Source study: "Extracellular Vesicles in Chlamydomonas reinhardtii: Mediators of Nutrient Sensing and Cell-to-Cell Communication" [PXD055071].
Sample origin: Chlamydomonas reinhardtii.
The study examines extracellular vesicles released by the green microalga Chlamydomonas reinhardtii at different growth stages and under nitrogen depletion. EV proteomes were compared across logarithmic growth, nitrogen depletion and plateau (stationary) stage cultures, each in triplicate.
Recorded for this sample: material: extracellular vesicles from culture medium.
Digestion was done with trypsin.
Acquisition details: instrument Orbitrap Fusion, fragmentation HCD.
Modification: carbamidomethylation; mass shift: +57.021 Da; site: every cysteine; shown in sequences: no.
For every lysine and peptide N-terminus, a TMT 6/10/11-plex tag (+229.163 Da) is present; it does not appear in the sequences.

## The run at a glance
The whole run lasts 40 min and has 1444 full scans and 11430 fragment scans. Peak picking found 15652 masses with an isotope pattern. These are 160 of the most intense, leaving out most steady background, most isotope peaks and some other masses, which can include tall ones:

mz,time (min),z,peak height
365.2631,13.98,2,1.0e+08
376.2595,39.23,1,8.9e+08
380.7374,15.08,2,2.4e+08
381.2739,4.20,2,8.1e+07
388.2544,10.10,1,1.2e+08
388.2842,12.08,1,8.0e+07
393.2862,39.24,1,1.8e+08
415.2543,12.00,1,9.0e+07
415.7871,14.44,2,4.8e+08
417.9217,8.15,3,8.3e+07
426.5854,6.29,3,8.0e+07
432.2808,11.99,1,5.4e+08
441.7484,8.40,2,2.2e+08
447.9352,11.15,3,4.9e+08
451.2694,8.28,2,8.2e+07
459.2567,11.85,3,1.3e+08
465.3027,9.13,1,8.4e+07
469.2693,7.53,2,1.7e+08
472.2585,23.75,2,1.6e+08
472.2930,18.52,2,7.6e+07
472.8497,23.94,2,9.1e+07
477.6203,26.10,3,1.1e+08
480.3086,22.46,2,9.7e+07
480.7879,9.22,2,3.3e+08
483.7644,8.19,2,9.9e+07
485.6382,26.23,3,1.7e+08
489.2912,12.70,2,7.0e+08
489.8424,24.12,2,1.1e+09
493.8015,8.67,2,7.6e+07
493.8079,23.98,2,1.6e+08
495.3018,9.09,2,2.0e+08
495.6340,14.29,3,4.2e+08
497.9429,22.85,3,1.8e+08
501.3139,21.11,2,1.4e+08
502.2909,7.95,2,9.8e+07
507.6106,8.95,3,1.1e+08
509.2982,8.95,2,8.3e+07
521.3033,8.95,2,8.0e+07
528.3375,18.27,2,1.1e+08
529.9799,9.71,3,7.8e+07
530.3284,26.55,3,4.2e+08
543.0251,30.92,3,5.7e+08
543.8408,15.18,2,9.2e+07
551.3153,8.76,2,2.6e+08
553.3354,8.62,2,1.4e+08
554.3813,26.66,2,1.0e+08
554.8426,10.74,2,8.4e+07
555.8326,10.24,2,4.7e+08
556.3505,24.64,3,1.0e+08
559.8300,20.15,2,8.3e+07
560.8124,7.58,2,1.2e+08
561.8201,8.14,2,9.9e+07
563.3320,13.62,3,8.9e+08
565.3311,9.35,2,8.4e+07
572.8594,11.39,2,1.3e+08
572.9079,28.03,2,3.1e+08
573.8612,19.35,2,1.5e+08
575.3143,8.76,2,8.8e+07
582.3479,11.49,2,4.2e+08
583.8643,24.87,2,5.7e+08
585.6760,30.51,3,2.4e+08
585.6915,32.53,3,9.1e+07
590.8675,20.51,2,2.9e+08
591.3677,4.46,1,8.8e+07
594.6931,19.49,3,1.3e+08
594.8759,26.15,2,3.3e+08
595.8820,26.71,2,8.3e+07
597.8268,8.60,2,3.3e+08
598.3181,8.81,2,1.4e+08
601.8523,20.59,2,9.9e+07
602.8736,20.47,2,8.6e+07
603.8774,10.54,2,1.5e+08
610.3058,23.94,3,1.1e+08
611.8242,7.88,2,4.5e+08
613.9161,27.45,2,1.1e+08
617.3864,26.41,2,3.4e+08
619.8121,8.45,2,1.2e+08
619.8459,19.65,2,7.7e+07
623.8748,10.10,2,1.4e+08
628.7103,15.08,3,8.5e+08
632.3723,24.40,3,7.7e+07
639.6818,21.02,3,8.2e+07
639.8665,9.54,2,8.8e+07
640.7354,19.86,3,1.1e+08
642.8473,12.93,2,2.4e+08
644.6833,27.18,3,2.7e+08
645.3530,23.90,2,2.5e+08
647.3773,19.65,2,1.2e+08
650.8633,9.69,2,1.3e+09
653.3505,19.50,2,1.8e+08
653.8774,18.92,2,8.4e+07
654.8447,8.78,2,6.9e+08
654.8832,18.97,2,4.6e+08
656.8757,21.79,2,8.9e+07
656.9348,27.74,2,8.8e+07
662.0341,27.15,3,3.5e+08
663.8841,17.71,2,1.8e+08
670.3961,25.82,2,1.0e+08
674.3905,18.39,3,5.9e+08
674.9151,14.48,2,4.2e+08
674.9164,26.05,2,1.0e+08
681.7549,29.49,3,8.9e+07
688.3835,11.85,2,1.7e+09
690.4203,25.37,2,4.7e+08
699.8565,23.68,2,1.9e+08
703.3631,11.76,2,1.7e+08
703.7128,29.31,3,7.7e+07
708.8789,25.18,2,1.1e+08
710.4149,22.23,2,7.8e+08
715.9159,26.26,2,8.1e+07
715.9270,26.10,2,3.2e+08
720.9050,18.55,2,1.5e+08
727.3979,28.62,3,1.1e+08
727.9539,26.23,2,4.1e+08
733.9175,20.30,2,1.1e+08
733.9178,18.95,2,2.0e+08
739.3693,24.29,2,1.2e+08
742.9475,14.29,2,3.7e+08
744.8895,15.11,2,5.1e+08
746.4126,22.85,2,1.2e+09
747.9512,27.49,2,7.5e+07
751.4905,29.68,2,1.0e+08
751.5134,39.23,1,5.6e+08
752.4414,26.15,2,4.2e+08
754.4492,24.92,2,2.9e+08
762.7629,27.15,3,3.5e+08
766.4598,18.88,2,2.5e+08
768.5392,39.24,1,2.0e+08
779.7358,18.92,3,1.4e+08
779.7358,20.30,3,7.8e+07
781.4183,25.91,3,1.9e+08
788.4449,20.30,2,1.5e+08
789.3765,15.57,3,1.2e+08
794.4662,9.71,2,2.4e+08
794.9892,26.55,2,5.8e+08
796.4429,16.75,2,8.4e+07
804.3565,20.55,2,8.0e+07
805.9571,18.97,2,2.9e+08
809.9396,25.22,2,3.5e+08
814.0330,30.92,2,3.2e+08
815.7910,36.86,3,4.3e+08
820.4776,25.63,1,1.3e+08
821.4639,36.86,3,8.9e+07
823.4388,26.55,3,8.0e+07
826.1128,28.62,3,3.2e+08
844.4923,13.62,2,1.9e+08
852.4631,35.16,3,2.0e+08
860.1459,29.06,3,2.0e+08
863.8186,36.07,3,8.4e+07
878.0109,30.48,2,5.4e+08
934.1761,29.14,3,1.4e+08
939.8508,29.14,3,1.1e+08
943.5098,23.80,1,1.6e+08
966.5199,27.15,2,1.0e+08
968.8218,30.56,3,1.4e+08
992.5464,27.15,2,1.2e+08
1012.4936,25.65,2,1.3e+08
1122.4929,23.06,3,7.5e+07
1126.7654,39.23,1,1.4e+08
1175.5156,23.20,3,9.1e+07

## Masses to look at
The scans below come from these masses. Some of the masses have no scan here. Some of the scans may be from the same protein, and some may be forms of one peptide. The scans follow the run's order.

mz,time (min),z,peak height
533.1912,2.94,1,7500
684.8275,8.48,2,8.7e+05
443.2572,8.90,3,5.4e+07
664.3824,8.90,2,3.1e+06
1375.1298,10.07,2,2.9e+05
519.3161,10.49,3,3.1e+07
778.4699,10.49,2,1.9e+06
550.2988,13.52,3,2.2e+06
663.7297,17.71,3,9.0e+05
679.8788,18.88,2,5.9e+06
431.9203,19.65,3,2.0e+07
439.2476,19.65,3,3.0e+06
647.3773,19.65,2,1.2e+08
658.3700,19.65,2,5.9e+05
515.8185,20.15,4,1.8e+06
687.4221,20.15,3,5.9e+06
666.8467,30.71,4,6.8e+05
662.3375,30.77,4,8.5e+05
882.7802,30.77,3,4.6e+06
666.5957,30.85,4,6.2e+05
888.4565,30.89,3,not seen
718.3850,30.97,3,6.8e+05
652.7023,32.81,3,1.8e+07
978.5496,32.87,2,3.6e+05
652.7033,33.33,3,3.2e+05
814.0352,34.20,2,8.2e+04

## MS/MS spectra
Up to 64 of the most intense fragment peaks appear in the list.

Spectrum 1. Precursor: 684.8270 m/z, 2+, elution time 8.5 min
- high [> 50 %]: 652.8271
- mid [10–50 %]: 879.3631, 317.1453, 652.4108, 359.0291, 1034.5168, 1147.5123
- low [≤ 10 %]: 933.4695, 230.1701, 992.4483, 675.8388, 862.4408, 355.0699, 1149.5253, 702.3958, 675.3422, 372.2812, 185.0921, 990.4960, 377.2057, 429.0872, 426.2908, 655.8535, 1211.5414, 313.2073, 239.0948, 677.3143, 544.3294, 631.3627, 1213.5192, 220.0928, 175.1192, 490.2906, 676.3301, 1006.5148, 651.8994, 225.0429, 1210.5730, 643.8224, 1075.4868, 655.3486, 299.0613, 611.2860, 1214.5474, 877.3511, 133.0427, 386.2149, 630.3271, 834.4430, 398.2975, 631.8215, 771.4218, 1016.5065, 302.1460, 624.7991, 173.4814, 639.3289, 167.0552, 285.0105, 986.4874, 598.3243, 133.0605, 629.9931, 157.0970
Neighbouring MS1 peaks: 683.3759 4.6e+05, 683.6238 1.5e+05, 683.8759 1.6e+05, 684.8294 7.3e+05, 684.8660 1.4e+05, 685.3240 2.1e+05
Proposed peptide: M[Oxidation]IPESSCGSR, probability 45%
Marked peaks:
- 133.0427: imm. C(cam)
- 175.1192: y1
- 230.1701: cleaved tag
- 302.1460: y3-17
- 377.2057: b1
- 426.2908: b2-64
- 490.2906: b2
- 652.8271: prec-64(2+)
- 879.3631: y8
- 986.4874: b7-64
- 992.4483: y9

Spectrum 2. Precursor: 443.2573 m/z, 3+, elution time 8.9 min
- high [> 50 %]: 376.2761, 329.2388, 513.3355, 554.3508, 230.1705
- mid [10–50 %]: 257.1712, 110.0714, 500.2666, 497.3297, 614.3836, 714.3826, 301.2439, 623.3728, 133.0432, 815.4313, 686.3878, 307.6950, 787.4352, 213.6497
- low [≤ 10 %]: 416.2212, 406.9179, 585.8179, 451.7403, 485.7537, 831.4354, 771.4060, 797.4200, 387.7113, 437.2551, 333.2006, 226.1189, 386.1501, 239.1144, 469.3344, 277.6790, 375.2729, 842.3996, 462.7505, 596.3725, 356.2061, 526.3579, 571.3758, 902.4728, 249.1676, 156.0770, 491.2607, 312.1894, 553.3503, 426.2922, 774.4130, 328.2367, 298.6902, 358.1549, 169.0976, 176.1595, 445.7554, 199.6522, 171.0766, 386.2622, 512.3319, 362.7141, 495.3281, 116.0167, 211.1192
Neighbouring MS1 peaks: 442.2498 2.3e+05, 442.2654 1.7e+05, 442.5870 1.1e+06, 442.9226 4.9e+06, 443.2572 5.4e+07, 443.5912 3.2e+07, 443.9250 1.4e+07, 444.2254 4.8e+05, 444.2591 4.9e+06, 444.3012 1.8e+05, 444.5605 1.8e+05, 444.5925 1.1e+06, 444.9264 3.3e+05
Proposed peptide: VPAGCTHK, probability 99%
Marked peaks:
- 110.0714: imm. H
- 133.0432: imm. C(cam)
- 169.0976: PA internal
- 211.1192: TH-28 internal
- 226.1189: PAG internal
- 230.1705: cleaved tag
- 239.1144: TH internal
- 257.1712: y2(2+)
- 298.6902: y3-18(2+)
- 301.2439: a1
- 307.6950: y3(2+)
- 329.2388: b1
- 376.2761: y1
- 386.1501: PAGC internal
- 387.7113: y4(2+)
- 416.2212: y5(2+)
- 426.2922: b2
- 437.2551: prec-18(3+)
- 451.7403: y6(2+)
- 469.3344: a3
- 491.2607: y7-18(2+)
- 495.3281: y2-18
- 497.3297: b3
- 500.2666: y7(2+)
- 513.3355: y2
- 526.3579: a4
- 554.3508: b4
- 596.3725: y3-18
- 614.3836: y3
- 686.3878: a5
- 714.3826: b5
- 774.4130: y4
- 787.4352: a6
- 797.4200: b6-18
- 815.4313: b6
- 831.4354: y5
- 902.4728: y6

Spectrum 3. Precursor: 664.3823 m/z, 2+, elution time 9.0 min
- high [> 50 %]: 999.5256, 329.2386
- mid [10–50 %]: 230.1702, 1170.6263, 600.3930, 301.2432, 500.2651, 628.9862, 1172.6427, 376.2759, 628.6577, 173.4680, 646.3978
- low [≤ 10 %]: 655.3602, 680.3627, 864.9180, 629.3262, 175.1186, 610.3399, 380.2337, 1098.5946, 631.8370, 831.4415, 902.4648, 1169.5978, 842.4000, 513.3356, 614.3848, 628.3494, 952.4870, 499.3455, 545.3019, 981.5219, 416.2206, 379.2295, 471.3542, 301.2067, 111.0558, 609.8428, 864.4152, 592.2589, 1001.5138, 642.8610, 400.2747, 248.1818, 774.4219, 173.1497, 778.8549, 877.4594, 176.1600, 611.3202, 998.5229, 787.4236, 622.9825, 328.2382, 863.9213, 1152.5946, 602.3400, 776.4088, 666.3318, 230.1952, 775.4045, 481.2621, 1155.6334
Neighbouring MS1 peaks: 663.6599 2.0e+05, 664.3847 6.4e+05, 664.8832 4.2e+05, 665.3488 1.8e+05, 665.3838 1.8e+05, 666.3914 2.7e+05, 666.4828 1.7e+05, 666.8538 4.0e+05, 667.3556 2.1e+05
Same neutral mass as scan 2, in a different charge state and at about the same time. The peaks in common include that scan's b1, y1, y2, y3, y5, y5(2+), y6 and y7(2+).
Proposed peptide: VPAGCTHK, probability 99%
Marked peaks:
- 230.1702: cleaved tag
- 301.2432: a1
- 329.2386: b1
- 376.2759: y1
- 416.2206: y5(2+)
- 500.2651: y7(2+)
- 513.3356: y2
- 614.3848: y3
- 831.4415: y5
- 902.4648: y6
- 952.4870: b7
- 981.5219: y7-18
- 999.5256: y7

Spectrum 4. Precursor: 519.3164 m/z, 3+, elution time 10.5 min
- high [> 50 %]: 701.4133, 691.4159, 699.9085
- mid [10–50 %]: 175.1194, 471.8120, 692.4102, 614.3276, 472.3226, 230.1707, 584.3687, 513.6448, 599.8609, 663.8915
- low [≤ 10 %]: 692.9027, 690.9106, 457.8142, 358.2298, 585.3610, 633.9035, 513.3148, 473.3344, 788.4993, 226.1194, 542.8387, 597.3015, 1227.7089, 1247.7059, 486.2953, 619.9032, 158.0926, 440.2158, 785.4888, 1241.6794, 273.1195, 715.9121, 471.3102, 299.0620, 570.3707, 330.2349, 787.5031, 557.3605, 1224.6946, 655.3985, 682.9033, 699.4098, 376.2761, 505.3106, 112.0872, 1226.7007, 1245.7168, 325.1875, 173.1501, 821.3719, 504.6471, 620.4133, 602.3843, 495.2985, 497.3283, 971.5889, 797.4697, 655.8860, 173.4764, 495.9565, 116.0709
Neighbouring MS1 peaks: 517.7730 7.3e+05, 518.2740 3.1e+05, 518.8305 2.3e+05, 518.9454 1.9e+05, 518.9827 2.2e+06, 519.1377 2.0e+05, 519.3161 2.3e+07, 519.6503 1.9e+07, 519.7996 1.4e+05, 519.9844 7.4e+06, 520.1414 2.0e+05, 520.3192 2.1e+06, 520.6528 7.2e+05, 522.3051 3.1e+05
Proposed peptide: QNIKPQVDR, probability 99%
Marked peaks:
- 112.0872: imm. R-17
- 158.0926: y1-17
- 175.1194: y1
- 226.1194: PQ internal
- 230.1707: cleaved tag
- 273.1195: y2-17
- 325.1875: PQV internal
- 330.2349: a1
- 358.2298: b1
- 440.2158: PQVD internal
- 471.8120: b4(2+)
- 486.2953: y6(2+)
- 513.3148: prec-18(3+)
- 513.6448: prec-17(3+)
- 542.8387: y7(2+)
- 557.3605: a3
- 584.3687: b6(2+)
- 585.3610: b3
- 597.3015: y5-17
- 599.8609: y8(2+)
- 614.3276: y5
- 633.9035: b7(2+)
- 682.9033: b8-17(2+)
- 691.4159: b8(2+)
- 971.5889: y6

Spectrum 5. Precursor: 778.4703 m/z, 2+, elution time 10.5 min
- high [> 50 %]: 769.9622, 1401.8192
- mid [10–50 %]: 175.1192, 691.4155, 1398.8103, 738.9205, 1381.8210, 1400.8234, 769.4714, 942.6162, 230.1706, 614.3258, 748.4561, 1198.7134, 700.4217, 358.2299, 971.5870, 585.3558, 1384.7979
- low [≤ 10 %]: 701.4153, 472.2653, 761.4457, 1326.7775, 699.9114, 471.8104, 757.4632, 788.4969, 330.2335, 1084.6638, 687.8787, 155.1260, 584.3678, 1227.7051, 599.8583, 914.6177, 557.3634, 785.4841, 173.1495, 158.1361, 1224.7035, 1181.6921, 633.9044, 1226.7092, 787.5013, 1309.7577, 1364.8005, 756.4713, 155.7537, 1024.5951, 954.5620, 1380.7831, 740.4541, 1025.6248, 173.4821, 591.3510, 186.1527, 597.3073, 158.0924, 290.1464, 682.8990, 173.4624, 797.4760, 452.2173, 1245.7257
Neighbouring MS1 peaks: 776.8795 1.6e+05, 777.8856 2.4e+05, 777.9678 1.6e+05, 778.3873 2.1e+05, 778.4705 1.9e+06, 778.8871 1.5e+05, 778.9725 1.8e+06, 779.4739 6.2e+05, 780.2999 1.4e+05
The same neutral mass as scan 4, at another charge and at about the same time. The peaks in common include scan 4's b4(2+), b6(2+), b7(2+), b8(2+), y1, y5, y6 and y8(2+).
Proposed peptide: QNIKPQVDR, probability 99%
Marked peaks:
- 158.0924: y1-17
- 175.1192: y1
- 230.1706: cleaved tag
- 290.1464: y2
- 330.2335: a1
- 358.2299: b1
- 471.8104: b4(2+)
- 557.3634: a3
- 584.3678: b6(2+)
- 585.3558: b3
- 591.3510: y8-17(2+)
- 599.8583: y8(2+)
- 614.3258: y5
- 633.9044: b7(2+)
- 682.8990: b8-17(2+)
- 691.4155: b8(2+)
- 769.4714: prec-18(2+)
- 769.9622: prec-17(2+)
- 914.6177: a4
- 942.6162: b4
- 954.5620: y6-17
- 971.5870: y6
- 1084.6638: y7
- 1181.6921: y8-17
- 1198.7134: y8
- 1364.8005: b8-17
- 1381.8210: b8

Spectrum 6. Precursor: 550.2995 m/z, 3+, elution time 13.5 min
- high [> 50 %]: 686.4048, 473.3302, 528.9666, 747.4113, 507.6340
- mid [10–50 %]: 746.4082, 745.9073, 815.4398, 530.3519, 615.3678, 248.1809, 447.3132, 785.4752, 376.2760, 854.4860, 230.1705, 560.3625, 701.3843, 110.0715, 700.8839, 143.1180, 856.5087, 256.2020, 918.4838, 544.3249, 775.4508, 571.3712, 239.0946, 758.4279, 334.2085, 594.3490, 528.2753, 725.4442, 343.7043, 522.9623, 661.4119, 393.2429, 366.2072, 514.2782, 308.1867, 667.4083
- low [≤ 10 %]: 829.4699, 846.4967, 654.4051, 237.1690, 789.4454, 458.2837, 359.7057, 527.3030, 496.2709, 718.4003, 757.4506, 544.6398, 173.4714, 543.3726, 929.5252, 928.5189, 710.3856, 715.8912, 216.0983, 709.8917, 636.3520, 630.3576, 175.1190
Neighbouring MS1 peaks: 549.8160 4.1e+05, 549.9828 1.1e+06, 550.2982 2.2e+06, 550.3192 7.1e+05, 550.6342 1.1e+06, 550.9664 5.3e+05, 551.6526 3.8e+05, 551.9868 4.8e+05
Proposed peptide: DIIM[Oxidation]AEHM[Oxidation]AK, probability 90%
Marked peaks:
- 110.0715: imm. H
- 230.1705: cleaved tag
- 334.2085: y4-64(2+)
- 366.2072: y4(2+)
- 376.2760: y1
- 447.3132: y2
- 458.2837: b2
- 528.2753: b7(2+)
- 528.9666: prec-64(3+)
- 530.3519: y3-64
- 543.3726: a3
- 571.3712: b3
- 594.3490: y3
- 654.4051: b4-64
- 667.4083: y4-64
- 718.4003: b4
- 725.4442: b5-64
- 789.4454: b5
- 854.4860: b6-64
- 918.4838: b6

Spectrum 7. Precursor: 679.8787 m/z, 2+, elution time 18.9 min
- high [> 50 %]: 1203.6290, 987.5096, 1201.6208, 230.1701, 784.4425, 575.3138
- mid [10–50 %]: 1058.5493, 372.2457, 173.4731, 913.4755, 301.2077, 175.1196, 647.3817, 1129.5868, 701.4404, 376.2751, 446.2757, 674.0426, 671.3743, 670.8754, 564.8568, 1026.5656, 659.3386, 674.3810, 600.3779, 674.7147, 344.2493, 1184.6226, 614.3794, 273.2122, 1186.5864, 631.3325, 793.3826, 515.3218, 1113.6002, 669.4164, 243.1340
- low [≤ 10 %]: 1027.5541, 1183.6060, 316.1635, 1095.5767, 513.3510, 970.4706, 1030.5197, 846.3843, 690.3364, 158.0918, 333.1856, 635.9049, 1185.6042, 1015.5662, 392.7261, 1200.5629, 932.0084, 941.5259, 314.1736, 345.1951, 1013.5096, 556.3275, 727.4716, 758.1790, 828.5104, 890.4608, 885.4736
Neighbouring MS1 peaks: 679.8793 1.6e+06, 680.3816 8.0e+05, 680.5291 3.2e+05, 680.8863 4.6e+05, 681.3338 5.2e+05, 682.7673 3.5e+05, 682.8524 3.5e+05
Proposed peptide: AAPSLDELSAR, probability 99%
Marked peaks:
- 158.0918: y1-17
- 175.1196: y1
- 230.1701: cleaved tag
- 243.1340: EL internal
- 273.2122: a1
- 301.2077: b1
- 316.1635: y3-17
- 333.1856: y3
- 344.2493: a2
- 372.2457: b2
- 446.2757: y4
- 556.3275: b4
- 575.3138: y5
- 669.4164: b5
- 670.8754: prec-18(2+)
- 671.3743: prec-17(2+)
- 690.3364: y6
- 784.4425: b6
- 890.4608: y8
- 913.4755: b7
- 970.4706: y9-17
- 987.5096: y9
- 1026.5656: b8
- 1058.5493: y10
- 1095.5767: b9-18
- 1113.6002: b9
- 1184.6226: b10

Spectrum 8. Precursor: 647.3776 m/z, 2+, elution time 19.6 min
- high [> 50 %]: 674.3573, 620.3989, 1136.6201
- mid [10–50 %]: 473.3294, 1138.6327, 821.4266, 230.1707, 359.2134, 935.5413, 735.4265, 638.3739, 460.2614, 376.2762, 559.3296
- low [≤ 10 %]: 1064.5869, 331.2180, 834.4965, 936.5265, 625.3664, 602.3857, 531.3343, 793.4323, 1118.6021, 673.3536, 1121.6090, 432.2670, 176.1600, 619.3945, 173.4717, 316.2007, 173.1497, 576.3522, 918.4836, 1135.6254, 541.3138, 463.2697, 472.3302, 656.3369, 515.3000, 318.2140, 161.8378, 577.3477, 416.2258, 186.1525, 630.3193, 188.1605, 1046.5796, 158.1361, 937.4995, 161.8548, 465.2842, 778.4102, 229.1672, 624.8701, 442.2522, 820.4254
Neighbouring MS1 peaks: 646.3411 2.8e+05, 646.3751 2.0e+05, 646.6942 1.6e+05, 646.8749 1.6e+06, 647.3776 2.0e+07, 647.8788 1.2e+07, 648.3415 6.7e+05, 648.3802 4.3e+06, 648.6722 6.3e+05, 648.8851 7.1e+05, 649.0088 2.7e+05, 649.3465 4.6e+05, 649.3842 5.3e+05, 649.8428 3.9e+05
Proposed peptide: ETVDFPK, probability 99%
Marked peaks:
- 230.1707: cleaved tag
- 331.2180: a1
- 359.2134: b1
- 376.2762: y1
- 432.2670: a2
- 442.2522: b2-18
- 460.2614: b2
- 473.3294: y2
- 531.3343: a3
- 541.3138: b3-18
- 559.3296: b3
- 602.3857: y3-18
- 620.3989: y3
- 638.3739: prec-18(2+)
- 674.3573: b4
- 735.4265: y4
- 793.4323: a5
- 821.4266: b5
- 834.4965: y5
- 918.4836: b6
- 935.5413: y6

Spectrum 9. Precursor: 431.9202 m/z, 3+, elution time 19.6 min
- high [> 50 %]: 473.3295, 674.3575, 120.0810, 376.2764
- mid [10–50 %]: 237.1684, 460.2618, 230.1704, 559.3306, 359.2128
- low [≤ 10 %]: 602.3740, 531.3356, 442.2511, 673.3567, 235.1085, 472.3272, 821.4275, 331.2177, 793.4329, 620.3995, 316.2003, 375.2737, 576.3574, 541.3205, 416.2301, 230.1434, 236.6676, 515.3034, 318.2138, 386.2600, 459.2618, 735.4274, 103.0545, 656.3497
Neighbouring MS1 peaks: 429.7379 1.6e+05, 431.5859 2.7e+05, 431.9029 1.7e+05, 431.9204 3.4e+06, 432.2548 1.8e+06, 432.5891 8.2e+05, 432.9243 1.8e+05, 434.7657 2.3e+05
Same neutral mass as scan 8, in a different charge state and at about the same time. Recurring here: scan 8's b2, b3, b4, b5, y1, y2, y3 and y4.
Proposed peptide: ETVDFPK, probability 99%
Marked peaks:
- 120.0810: imm. F
- 230.1704: cleaved tag
- 237.1684: y2(2+)
- 331.2177: a1
- 359.2128: b1
- 376.2764: y1
- 442.2511: b2-18
- 460.2618: b2
- 473.3295: y2
- 531.3356: a3
- 541.3205: b3-18
- 559.3306: b3
- 620.3995: y3
- 656.3497: b4-18
- 674.3575: b4
- 735.4274: y4
- 793.4329: a5
- 821.4275: b5

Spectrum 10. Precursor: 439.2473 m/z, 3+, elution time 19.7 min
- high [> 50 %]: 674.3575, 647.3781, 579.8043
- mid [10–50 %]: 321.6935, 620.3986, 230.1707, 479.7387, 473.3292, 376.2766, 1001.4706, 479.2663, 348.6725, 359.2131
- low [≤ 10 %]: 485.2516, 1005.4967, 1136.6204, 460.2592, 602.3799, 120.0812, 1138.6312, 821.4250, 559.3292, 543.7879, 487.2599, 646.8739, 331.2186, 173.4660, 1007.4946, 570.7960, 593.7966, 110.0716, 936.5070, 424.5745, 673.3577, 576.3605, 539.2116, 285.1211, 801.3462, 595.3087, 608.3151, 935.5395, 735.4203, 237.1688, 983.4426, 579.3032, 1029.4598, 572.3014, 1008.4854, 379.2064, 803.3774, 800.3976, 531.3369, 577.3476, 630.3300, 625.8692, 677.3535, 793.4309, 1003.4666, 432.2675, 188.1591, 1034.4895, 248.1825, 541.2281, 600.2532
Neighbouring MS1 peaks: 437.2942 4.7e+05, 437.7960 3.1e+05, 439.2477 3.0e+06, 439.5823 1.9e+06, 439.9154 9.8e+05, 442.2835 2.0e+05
Against scan 8, this peptide measures about 21.98 Da heavier. Shared peaks include scan 8's b1, b2, b3, y1, y2 and y3.
Proposed peptide: ETVDFPK with a sodium ion in place of a proton (+21.982 Da) (unlocalised), probability 90%
Marked peaks:
- 120.0812: imm. F
- 230.1707: cleaved tag
- 237.1688: y2(2+)
- 331.2186: a1
- 359.2131: b1
- 376.2766: y1
- 379.2064: y4(2+)
- 432.2675: a2
- 460.2592: b2
- 473.3292: y2
- 479.2663: y6(2+)
- 531.3369: a3
- 559.3292: b3
- 620.3986: y3

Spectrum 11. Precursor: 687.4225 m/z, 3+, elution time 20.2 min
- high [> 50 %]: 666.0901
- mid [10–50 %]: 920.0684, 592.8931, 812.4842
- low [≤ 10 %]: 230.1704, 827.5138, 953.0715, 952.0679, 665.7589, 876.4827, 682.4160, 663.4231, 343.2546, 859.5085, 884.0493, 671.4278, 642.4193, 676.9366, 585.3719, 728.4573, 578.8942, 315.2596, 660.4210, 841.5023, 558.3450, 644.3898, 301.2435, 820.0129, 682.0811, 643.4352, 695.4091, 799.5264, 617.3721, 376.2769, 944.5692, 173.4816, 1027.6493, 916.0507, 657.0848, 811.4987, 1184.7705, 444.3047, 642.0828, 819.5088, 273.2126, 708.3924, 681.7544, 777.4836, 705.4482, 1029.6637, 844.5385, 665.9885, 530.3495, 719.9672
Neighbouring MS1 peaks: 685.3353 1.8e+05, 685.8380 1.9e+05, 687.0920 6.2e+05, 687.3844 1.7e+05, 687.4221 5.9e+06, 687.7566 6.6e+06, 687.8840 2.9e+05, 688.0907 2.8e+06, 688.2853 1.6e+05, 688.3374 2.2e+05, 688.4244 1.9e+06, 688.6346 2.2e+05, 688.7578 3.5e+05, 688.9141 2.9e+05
Proposed peptide: ITNIGVKPAGGAM[Oxidation]K, probability 99%
Marked peaks:
- 230.1704: cleaved tag
- 315.2596: a1
- 343.2546: b1
- 376.2769: y1
- 444.3047: b2
- 530.3495: a3
- 558.3450: b3
- 585.3719: y8-64(2+)
- 592.8931: b7(2+)
- 617.3721: y8(2+)
- 643.4352: a4
- 644.3898: y5-64
- 663.4231: y10-64(2+)
- 666.0901: prec-64(3+)
- 671.4278: b4
- 676.9366: b9(2+)
- 681.7544: prec-17(3+)
- 695.4091: y10(2+)
- 705.4482: b10(2+)
- 708.3924: y5
- 728.4573: b5
- 799.5264: a6
- 812.4842: y7-64
- 827.5138: b6
- 859.5085: y13(2+)
- 876.4827: y7
- 1184.7705: b7

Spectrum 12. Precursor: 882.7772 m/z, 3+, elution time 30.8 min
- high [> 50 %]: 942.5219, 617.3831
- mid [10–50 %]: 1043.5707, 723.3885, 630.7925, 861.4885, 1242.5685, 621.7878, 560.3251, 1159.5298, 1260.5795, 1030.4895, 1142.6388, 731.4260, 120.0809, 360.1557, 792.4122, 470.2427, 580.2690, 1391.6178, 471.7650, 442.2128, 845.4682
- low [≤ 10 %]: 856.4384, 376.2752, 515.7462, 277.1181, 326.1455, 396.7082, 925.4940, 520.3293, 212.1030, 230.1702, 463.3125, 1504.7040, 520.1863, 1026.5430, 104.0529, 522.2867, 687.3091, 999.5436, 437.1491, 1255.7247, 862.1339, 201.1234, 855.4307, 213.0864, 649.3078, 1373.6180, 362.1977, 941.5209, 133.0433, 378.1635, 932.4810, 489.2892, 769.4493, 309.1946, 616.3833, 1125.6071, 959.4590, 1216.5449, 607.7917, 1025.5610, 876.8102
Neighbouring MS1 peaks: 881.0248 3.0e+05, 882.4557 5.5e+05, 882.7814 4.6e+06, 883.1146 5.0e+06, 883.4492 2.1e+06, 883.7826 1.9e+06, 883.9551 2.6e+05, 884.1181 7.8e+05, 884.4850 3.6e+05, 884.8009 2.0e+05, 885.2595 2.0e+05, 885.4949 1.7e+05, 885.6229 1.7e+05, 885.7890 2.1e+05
Proposed peptide: GTTAYCFETMLVTPNNPGSK, probability 90%
Marked peaks:
- 104.0529: imm. M
- 120.0809: imm. F
- 133.0433: imm. C(cam)
- 201.1234: VT internal
- 212.1030: PN internal
- 230.1702: cleaved tag
- 277.1181: FE internal
- 309.1946: y4(2+)
- 326.1455: PNN internal
- 360.1557: FET-18 internal
- 376.2752: y1
- 378.1635: FET internal
- 437.1491: CFE internal
- 463.3125: y2
- 471.7650: y7(2+)
- 489.2892: b3
- 520.3293: y3
- 522.2867: y8(2+)
- 560.3251: b4
- 617.3831: y4
- 723.3885: b5
- 731.4260: y5
- 845.4682: y6
- 925.4940: y7-17
- 942.5219: y7
- 1025.5610: y8-18
- 1026.5430: y8-17
- 1030.4895: b7
- 1043.5707: y8
- 1125.6071: y9-17
- 1142.6388: y9
- 1159.5298: b8
- 1242.5685: b9-18
- 1255.7247: y10
- 1260.5795: b9
- 1373.6180: b10-18
- 1391.6178: b10
- 1504.7040: b11

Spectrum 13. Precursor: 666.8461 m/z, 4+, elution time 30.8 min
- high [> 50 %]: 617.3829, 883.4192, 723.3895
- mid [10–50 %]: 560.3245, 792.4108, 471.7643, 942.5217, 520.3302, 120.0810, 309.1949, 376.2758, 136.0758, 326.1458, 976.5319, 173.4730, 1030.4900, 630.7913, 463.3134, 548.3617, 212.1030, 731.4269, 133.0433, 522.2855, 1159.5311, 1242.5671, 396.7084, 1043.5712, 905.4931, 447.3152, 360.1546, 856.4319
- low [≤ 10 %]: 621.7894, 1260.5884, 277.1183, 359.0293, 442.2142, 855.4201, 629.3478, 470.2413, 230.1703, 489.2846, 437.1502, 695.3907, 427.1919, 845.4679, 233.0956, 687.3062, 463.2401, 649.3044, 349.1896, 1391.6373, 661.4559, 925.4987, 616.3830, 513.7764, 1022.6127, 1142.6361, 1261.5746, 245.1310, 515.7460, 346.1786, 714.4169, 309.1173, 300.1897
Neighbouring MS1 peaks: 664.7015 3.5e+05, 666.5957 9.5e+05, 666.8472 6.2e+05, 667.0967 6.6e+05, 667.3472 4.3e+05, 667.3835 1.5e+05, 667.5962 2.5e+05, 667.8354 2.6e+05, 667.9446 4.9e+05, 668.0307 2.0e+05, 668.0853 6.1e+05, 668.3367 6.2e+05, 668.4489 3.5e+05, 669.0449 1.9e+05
Proposed peptide: GTTAYCFETM[Oxidation]LVTPNNPGSK via the M+2 peak, probability 90%
Marked peaks:
- 120.0810: imm. F
- 133.0433: imm. C(cam)
- 136.0758: imm. Y
- 212.1030: PN internal
- 230.1703: cleaved tag
- 277.1183: FE internal
- 300.1897: y4-18(2+)
- 309.1949: y4(2+)
- 326.1458: PNN internal
- 376.2758: y1
- 427.1919: TPNN internal
- 437.1502: CFE internal
- 463.3134: y2
- 471.7643: y7(2+)
- 489.2846: b3
- 513.7764: y8-17(2+)
- 520.3302: y3
- 522.2855: y8(2+)
- 560.3245: b4
- 617.3829: y4
- 695.3907: a5
- 723.3895: b5
- 731.4269: y5
- 845.4679: y6
- 855.4201: a6
- 883.4192: b6
- 925.4987: y7-17
- 942.5217: y7
- 1030.4900: b7
- 1043.5712: y8
- 1142.6361: y9
- 1159.5311: b8
- 1242.5671: b9-18
- 1260.5884: b9

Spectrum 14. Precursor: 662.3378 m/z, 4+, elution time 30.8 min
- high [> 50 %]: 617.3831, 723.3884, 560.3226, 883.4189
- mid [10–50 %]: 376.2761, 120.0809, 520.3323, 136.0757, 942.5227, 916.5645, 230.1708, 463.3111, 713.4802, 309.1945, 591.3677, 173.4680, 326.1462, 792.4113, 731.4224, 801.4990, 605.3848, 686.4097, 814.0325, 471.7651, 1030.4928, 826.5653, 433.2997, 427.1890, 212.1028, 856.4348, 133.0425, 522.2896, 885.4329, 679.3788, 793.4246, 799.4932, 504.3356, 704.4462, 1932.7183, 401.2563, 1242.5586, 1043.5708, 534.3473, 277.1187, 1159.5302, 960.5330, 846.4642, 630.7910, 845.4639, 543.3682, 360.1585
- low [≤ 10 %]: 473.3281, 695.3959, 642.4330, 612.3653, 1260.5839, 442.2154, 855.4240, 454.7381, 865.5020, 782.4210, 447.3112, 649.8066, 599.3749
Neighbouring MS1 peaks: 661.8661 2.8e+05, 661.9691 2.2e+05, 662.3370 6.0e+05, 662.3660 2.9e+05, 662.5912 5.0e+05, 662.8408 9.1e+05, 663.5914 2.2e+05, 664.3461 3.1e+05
Same neutral mass as scan 12, at another charge and at about the same time. The peaks in common include scan 12's y4, y4(2+), y5, y6, y7, y7(2+), y8 and y8(2+).
Proposed peptide: GTTAYCFETMLVTPNNPGSK, probability 99%
Marked peaks:
- 120.0809: imm. F
- 133.0425: imm. C(cam)
- 136.0757: imm. Y
- 212.1028: PN internal
- 230.1708: cleaved tag
- 277.1187: FE internal
- 309.1945: y4(2+)
- 326.1462: PNN internal
- 376.2761: y1
- 463.3111: y2
- 471.7651: y7(2+)
- 520.3323: y3
- 522.2896: y8(2+)
- 560.3226: b4
- 599.3749: y4-18
- 617.3831: y4
- 695.3959: a5
- 723.3884: b5
- 731.4224: y5
- 845.4639: y6
- 846.4642: y6 iso1
- 855.4240: a6
- 883.4189: b6
- 942.5227: y7
- 1030.4928: b7
- 1043.5708: y8
- 1159.5302: b8
- 1242.5586: b9-18
- 1260.5839: b9

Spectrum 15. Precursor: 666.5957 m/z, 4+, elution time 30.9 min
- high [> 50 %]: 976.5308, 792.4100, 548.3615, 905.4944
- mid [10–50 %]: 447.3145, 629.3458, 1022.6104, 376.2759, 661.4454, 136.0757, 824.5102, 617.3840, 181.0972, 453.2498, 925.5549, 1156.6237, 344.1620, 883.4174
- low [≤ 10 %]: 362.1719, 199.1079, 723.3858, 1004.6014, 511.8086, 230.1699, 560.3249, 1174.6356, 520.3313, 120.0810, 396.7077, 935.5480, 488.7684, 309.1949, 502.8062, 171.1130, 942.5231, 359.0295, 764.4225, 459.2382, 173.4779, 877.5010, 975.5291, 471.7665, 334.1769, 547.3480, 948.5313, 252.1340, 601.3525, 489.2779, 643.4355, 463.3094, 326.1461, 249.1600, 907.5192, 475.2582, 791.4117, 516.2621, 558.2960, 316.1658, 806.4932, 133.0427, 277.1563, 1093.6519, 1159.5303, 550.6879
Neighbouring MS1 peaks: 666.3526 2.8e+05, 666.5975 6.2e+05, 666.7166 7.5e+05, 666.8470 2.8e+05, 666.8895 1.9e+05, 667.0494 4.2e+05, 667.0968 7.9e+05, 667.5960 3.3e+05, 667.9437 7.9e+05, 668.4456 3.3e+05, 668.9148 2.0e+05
Proposed peptide: GTTAYCFETM[Oxidation]LVTPNNPGSK via the M+1 peak, probability 90%
Marked peaks:
- 120.0810: imm. F
- 133.0427: imm. C(cam)
- 136.0757: imm. Y
- 230.1699: cleaved tag
- 309.1949: y4(2+)
- 376.2759: y1
- 463.3094: y2
- 471.7665: y7(2+)
- 520.3313: y3
- 560.3249: b4
- 617.3840: y4
- 723.3858: b5
- 883.4174: b6
- 942.5231: y7
- 1159.5303: b8

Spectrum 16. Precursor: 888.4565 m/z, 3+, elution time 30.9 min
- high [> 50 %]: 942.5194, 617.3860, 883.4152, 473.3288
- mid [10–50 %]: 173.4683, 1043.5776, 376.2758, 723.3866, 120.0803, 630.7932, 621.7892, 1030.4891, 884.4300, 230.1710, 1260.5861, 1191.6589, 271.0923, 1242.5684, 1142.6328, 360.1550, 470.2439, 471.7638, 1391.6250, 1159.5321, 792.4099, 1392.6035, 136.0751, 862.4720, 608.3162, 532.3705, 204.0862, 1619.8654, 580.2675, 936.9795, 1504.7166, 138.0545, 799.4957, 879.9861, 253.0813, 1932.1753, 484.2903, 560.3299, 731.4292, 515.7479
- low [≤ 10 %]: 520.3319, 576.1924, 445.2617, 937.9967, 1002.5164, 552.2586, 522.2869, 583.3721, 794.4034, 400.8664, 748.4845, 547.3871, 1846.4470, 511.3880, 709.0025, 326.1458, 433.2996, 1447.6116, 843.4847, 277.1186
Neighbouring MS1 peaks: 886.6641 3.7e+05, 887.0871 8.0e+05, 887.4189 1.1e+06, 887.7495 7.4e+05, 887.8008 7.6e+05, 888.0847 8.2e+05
Proposed peptide: GTTAYCFETM[Oxidation]LVTPNNPGSK via the M+1 peak, probability 90%
Marked peaks:
- 120.0803: imm. F
- 136.0751: imm. Y
- 230.1710: cleaved tag
- 277.1186: FE internal
- 326.1458: PNN internal
- 376.2758: y1
- 471.7638: y7(2+)
- 520.3319: y3
- 522.2869: y8(2+)
- 560.3299: b4
- 617.3860: y4
- 723.3866: b5
- 731.4292: y5
- 883.4152: b6
- 942.5194: y7
- 1030.4891: b7
- 1043.5776: y8
- 1142.6328: y9
- 1159.5321: b8
- 1242.5684: b9-18
- 1260.5861: b9

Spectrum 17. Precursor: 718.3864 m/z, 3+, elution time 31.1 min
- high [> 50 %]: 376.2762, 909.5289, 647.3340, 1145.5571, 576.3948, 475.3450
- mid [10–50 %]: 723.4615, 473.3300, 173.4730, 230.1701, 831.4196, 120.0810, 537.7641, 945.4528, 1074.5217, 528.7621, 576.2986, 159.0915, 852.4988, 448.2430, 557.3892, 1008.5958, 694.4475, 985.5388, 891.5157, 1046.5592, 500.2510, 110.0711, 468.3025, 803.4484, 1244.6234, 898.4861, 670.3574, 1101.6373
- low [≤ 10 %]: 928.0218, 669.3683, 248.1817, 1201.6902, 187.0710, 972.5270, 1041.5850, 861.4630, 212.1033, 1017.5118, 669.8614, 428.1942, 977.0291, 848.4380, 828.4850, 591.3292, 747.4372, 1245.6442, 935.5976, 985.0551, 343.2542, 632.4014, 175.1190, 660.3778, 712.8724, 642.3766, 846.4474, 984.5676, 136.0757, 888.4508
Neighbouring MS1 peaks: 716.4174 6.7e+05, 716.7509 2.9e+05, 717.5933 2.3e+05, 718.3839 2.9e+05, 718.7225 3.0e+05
Proposed peptide: W[Dioxidation]QAPSWGAVGEFTVK, probability 90%
Marked peaks:
- 120.0810: imm. F
- 159.0915: imm. W
- 187.0710: GE internal
- 230.1701: cleaved tag
- 376.2762: y1
- 428.1942: PSWG internal
- 448.2430: b1
- 475.3450: y2
- 576.2986: b2
- 576.3948: y3
- 647.3340: b3
- 723.4615: y4
- 831.4196: b5
- 852.4988: y5
- 891.5157: y6-18
- 909.5289: y6
- 1008.5958: y7
- 1017.5118: b6
- 1074.5217: b7
- 1145.5571: b8
- 1244.6234: b9

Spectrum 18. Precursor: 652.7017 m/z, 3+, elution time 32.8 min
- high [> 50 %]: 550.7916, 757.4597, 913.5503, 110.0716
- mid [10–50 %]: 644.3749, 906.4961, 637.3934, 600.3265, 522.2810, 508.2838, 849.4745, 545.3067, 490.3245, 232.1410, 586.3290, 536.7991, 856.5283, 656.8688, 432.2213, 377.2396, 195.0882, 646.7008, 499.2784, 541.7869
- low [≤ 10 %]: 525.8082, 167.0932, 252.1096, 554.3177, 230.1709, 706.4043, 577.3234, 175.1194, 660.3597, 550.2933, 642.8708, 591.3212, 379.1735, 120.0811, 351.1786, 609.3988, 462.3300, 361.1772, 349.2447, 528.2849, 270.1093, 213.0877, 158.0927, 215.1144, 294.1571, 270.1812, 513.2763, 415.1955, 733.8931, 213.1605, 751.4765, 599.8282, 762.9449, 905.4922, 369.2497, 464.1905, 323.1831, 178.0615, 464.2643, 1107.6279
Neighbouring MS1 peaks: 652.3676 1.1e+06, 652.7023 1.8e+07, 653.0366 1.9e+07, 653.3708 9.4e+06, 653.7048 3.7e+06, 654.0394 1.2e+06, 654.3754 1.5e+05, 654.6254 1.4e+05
Proposed peptide: FIFPDGHGVIVLAEGR, probability 99%
Marked peaks:
- 110.0716: imm. H
- 120.0811: imm. F
- 158.0927: y1-17
- 167.0932: GH-28 internal
- 175.1194: y1
- 195.0882: GH internal
- 213.0877: PD internal
- 213.1605: VI internal
- 215.1144: y2-17
- 230.1709: cleaved tag
- 232.1410: y2
- 252.1096: GHG internal
- 270.1093: PDG internal
- 270.1812: GVI internal
- 294.1571: HGV internal
- 349.2447: a1
- 351.1786: GHGV internal
- 369.2497: GVIV internal
- 377.2396: b1
- 415.1955: y4-17
- 432.2213: y4
- 462.3300: a2
- 464.1905: PDGHG internal
- 490.3245: b2
- 513.2763: b7-18(2+)
- 522.2810: b7(2+)
- 525.8082: y10(2+)
- 528.2849: y5-17
- 541.7869: b8-18(2+)
- 545.3067: y5
- 550.7916: b8(2+)
- 554.3177: y11(2+)
- 591.3212: b9-18(2+)
- 600.3265: b9(2+)
- 609.3988: a3
- 637.3934: b3
- 644.3749: y6
- 646.7008: prec-18(3+)
- 656.8688: b10(2+)
- 660.3597: y13(2+)
- 706.4043: b11(2+)
- 733.8931: y14(2+)
- 757.4597: y7
- 762.9449: b12(2+)
- 849.4745: b5
- 856.5283: y8
- 906.4961: b6
- 913.5503: y9
- 1107.6279: y11

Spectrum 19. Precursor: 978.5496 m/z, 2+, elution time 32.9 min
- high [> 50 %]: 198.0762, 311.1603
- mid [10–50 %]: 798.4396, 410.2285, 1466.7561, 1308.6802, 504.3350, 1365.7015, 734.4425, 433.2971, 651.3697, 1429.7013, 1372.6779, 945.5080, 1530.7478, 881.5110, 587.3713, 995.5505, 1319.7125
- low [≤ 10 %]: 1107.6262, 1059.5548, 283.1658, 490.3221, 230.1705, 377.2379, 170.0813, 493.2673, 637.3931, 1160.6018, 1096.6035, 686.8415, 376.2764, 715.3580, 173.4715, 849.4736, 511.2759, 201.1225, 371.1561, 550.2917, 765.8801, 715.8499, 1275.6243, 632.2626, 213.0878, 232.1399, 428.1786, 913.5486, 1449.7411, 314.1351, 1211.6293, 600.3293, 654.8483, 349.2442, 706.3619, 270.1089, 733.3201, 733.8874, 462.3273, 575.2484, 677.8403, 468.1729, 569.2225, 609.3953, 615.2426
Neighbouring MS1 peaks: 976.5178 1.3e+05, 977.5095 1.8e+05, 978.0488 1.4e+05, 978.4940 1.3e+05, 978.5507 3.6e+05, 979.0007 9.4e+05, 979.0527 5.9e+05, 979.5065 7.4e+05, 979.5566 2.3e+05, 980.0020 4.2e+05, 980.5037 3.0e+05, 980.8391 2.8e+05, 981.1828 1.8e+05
The same neutral mass as scan 18, in a different charge state and at about the same time. Recurring here: that scan's b2, b3, b5, b9(2+), y2, y9, y11 and y14(2+).
Proposed peptide: FIFPDGHGVIVLAEGR, probability 99%
Marked peaks:
- 230.1705: cleaved tag
- 232.1399: y2
- 349.2442: a1
- 377.2379: b1
- 462.3273: a2
- 490.3221: b2
- 600.3293: b9(2+)
- 609.3953: a3
- 637.3931: b3
- 733.8874: y14(2+)
- 734.4425: b4
- 849.4736: b5
- 913.5486: y9
- 1107.6262: y11
- 1319.7125: y13
- 1449.7411: y14-17
- 1466.7561: y14

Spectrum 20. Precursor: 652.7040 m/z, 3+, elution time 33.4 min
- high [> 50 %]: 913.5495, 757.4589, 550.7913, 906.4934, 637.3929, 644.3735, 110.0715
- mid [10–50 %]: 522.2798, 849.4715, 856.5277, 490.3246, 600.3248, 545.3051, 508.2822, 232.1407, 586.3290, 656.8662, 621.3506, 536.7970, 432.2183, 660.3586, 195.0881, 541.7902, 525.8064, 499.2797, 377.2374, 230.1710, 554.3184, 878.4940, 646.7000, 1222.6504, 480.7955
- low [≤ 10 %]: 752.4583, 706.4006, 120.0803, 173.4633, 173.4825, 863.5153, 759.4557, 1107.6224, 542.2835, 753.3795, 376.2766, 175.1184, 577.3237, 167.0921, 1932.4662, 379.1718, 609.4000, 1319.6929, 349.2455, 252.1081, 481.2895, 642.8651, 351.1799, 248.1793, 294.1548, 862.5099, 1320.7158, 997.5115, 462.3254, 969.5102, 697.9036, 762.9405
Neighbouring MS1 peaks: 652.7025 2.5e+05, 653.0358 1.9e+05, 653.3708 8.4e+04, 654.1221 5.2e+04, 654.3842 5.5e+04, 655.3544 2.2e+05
Same neutral mass as scan 19, in a different charge state. The peaks in common include scan 19's b1, b2, b3, b5, b9(2+), y2, y9 and y11.
Proposed peptide: FIFPDGHGVIVLAEGR, probability 99%
Marked peaks:
- 110.0715: imm. H
- 120.0803: imm. F
- 167.0921: GH-28 internal
- 175.1184: y1
- 195.0881: GH internal
- 230.1710: cleaved tag
- 232.1407: y2
- 252.1081: GHG internal
- 294.1548: HGV internal
- 349.2455: a1
- 351.1799: GHGV internal
- 377.2374: b1
- 432.2183: y4
- 462.3254: a2
- 490.3246: b2
- 522.2798: b7(2+)
- 525.8064: y10(2+)
- 541.7902: b8-18(2+)
- 545.3051: y5
- 550.7913: b8(2+)
- 554.3184: y11(2+)
- 600.3248: b9(2+)
- 609.4000: a3
- 637.3929: b3
- 644.3735: y6
- 646.7000: prec-18(3+)
- 656.8662: b10(2+)
- 660.3586: y13(2+)
- 706.4006: b11(2+)
- 757.4589: y7
- 762.9405: b12(2+)
- 849.4715: b5
- 856.5277: y8
- 878.4940: a6
- 906.4934: b6
- 913.5495: y9
- 1107.6224: y11
- 1222.6504: y12

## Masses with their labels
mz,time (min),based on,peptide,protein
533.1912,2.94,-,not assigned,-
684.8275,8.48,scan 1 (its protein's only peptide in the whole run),M[Oxidation]IPESSCGSR (only a guess),"Uncharacterized protein (A0A2K3E767), if the peptide is right (rests on one peptide)"
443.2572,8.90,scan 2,VPAGCTHK,Pherophorin-C1 protein (Q3HTK6)
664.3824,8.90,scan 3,VPAGCTHK,Pherophorin-C1 protein (Q3HTK6)
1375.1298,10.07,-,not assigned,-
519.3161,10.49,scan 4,QNIKPQVDR,Adenosylhomocysteinase (A8IXE0)
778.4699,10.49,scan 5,QNIKPQVDR,Adenosylhomocysteinase (A8IXE0)
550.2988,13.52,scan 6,DIIM[Oxidation]AEHM[Oxidation]AK,Adenosylhomocysteinase (A8IXE0)
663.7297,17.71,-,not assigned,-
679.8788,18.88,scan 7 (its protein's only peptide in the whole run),AAPSLDELSAR,NACHT domain-containing protein (A0A2K3CQG1) (rests on one peptide)
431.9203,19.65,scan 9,ETVDFPK,Pherophorin-C1 protein (Q3HTK6)
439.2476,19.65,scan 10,"ETVDFPK and a sodium ion in place of a proton (+21.982 Da), position not fixed by the fragments",Pherophorin-C1 protein (Q3HTK6)
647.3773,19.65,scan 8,ETVDFPK,Pherophorin-C1 protein (Q3HTK6)
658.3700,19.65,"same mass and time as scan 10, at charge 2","ETVDFPK plus a sodium ion in place of a proton (+21.982 Da), site not determined",Pherophorin-C1 protein (Q3HTK6)
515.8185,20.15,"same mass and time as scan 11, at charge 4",ITNIGVKPAGGAM[Oxidation]K,Pherophorin-C1 protein (Q3HTK6)
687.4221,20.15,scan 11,ITNIGVKPAGGAM[Oxidation]K,Pherophorin-C1 protein (Q3HTK6)
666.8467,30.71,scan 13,GTTAYCFETM[Oxidation]LVTPNNPGSK via the M+2 peak,Pherophorin-C1 protein (Q3HTK6)
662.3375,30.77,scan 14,GTTAYCFETMLVTPNNPGSK,Pherophorin-C1 protein (Q3HTK6)
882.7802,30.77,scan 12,GTTAYCFETMLVTPNNPGSK,Pherophorin-C1 protein (Q3HTK6)
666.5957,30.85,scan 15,GTTAYCFETM[Oxidation]LVTPNNPGSK via the M+1 peak,Pherophorin-C1 protein (Q3HTK6)
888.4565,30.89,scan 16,GTTAYCFETM[Oxidation]LVTPNNPGSK via the M+1 peak,Pherophorin-C1 protein (Q3HTK6)
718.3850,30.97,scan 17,W[Dioxidation]QAPSWGAVGEFTVK,Pherophorin-C1 protein (Q3HTK6)
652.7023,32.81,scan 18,FIFPDGHGVIVLAEGR,Adenosylhomocysteinase (A8IXE0)
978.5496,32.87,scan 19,FIFPDGHGVIVLAEGR,Adenosylhomocysteinase (A8IXE0)
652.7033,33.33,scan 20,FIFPDGHGVIVLAEGR,Adenosylhomocysteinase (A8IXE0)
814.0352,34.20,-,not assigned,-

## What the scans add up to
- Scans 2, 3, 8, 9, 10, 11, 12, 13, 14, 15, 16 and 17: 5 peptides of Pherophorin-C1 protein (Q3HTK6). These scans cover residues 62-69, 579-585, 612-631 and 653-681 of its 738 residues.
- Scans 4, 5, 6, 18, 19 and 20: 3 peptides of Adenosylhomocysteinase (CHLRE_03g204250v5, A8IXE0). These scans cover residues 328-337 and 368-392 of its 483 residues.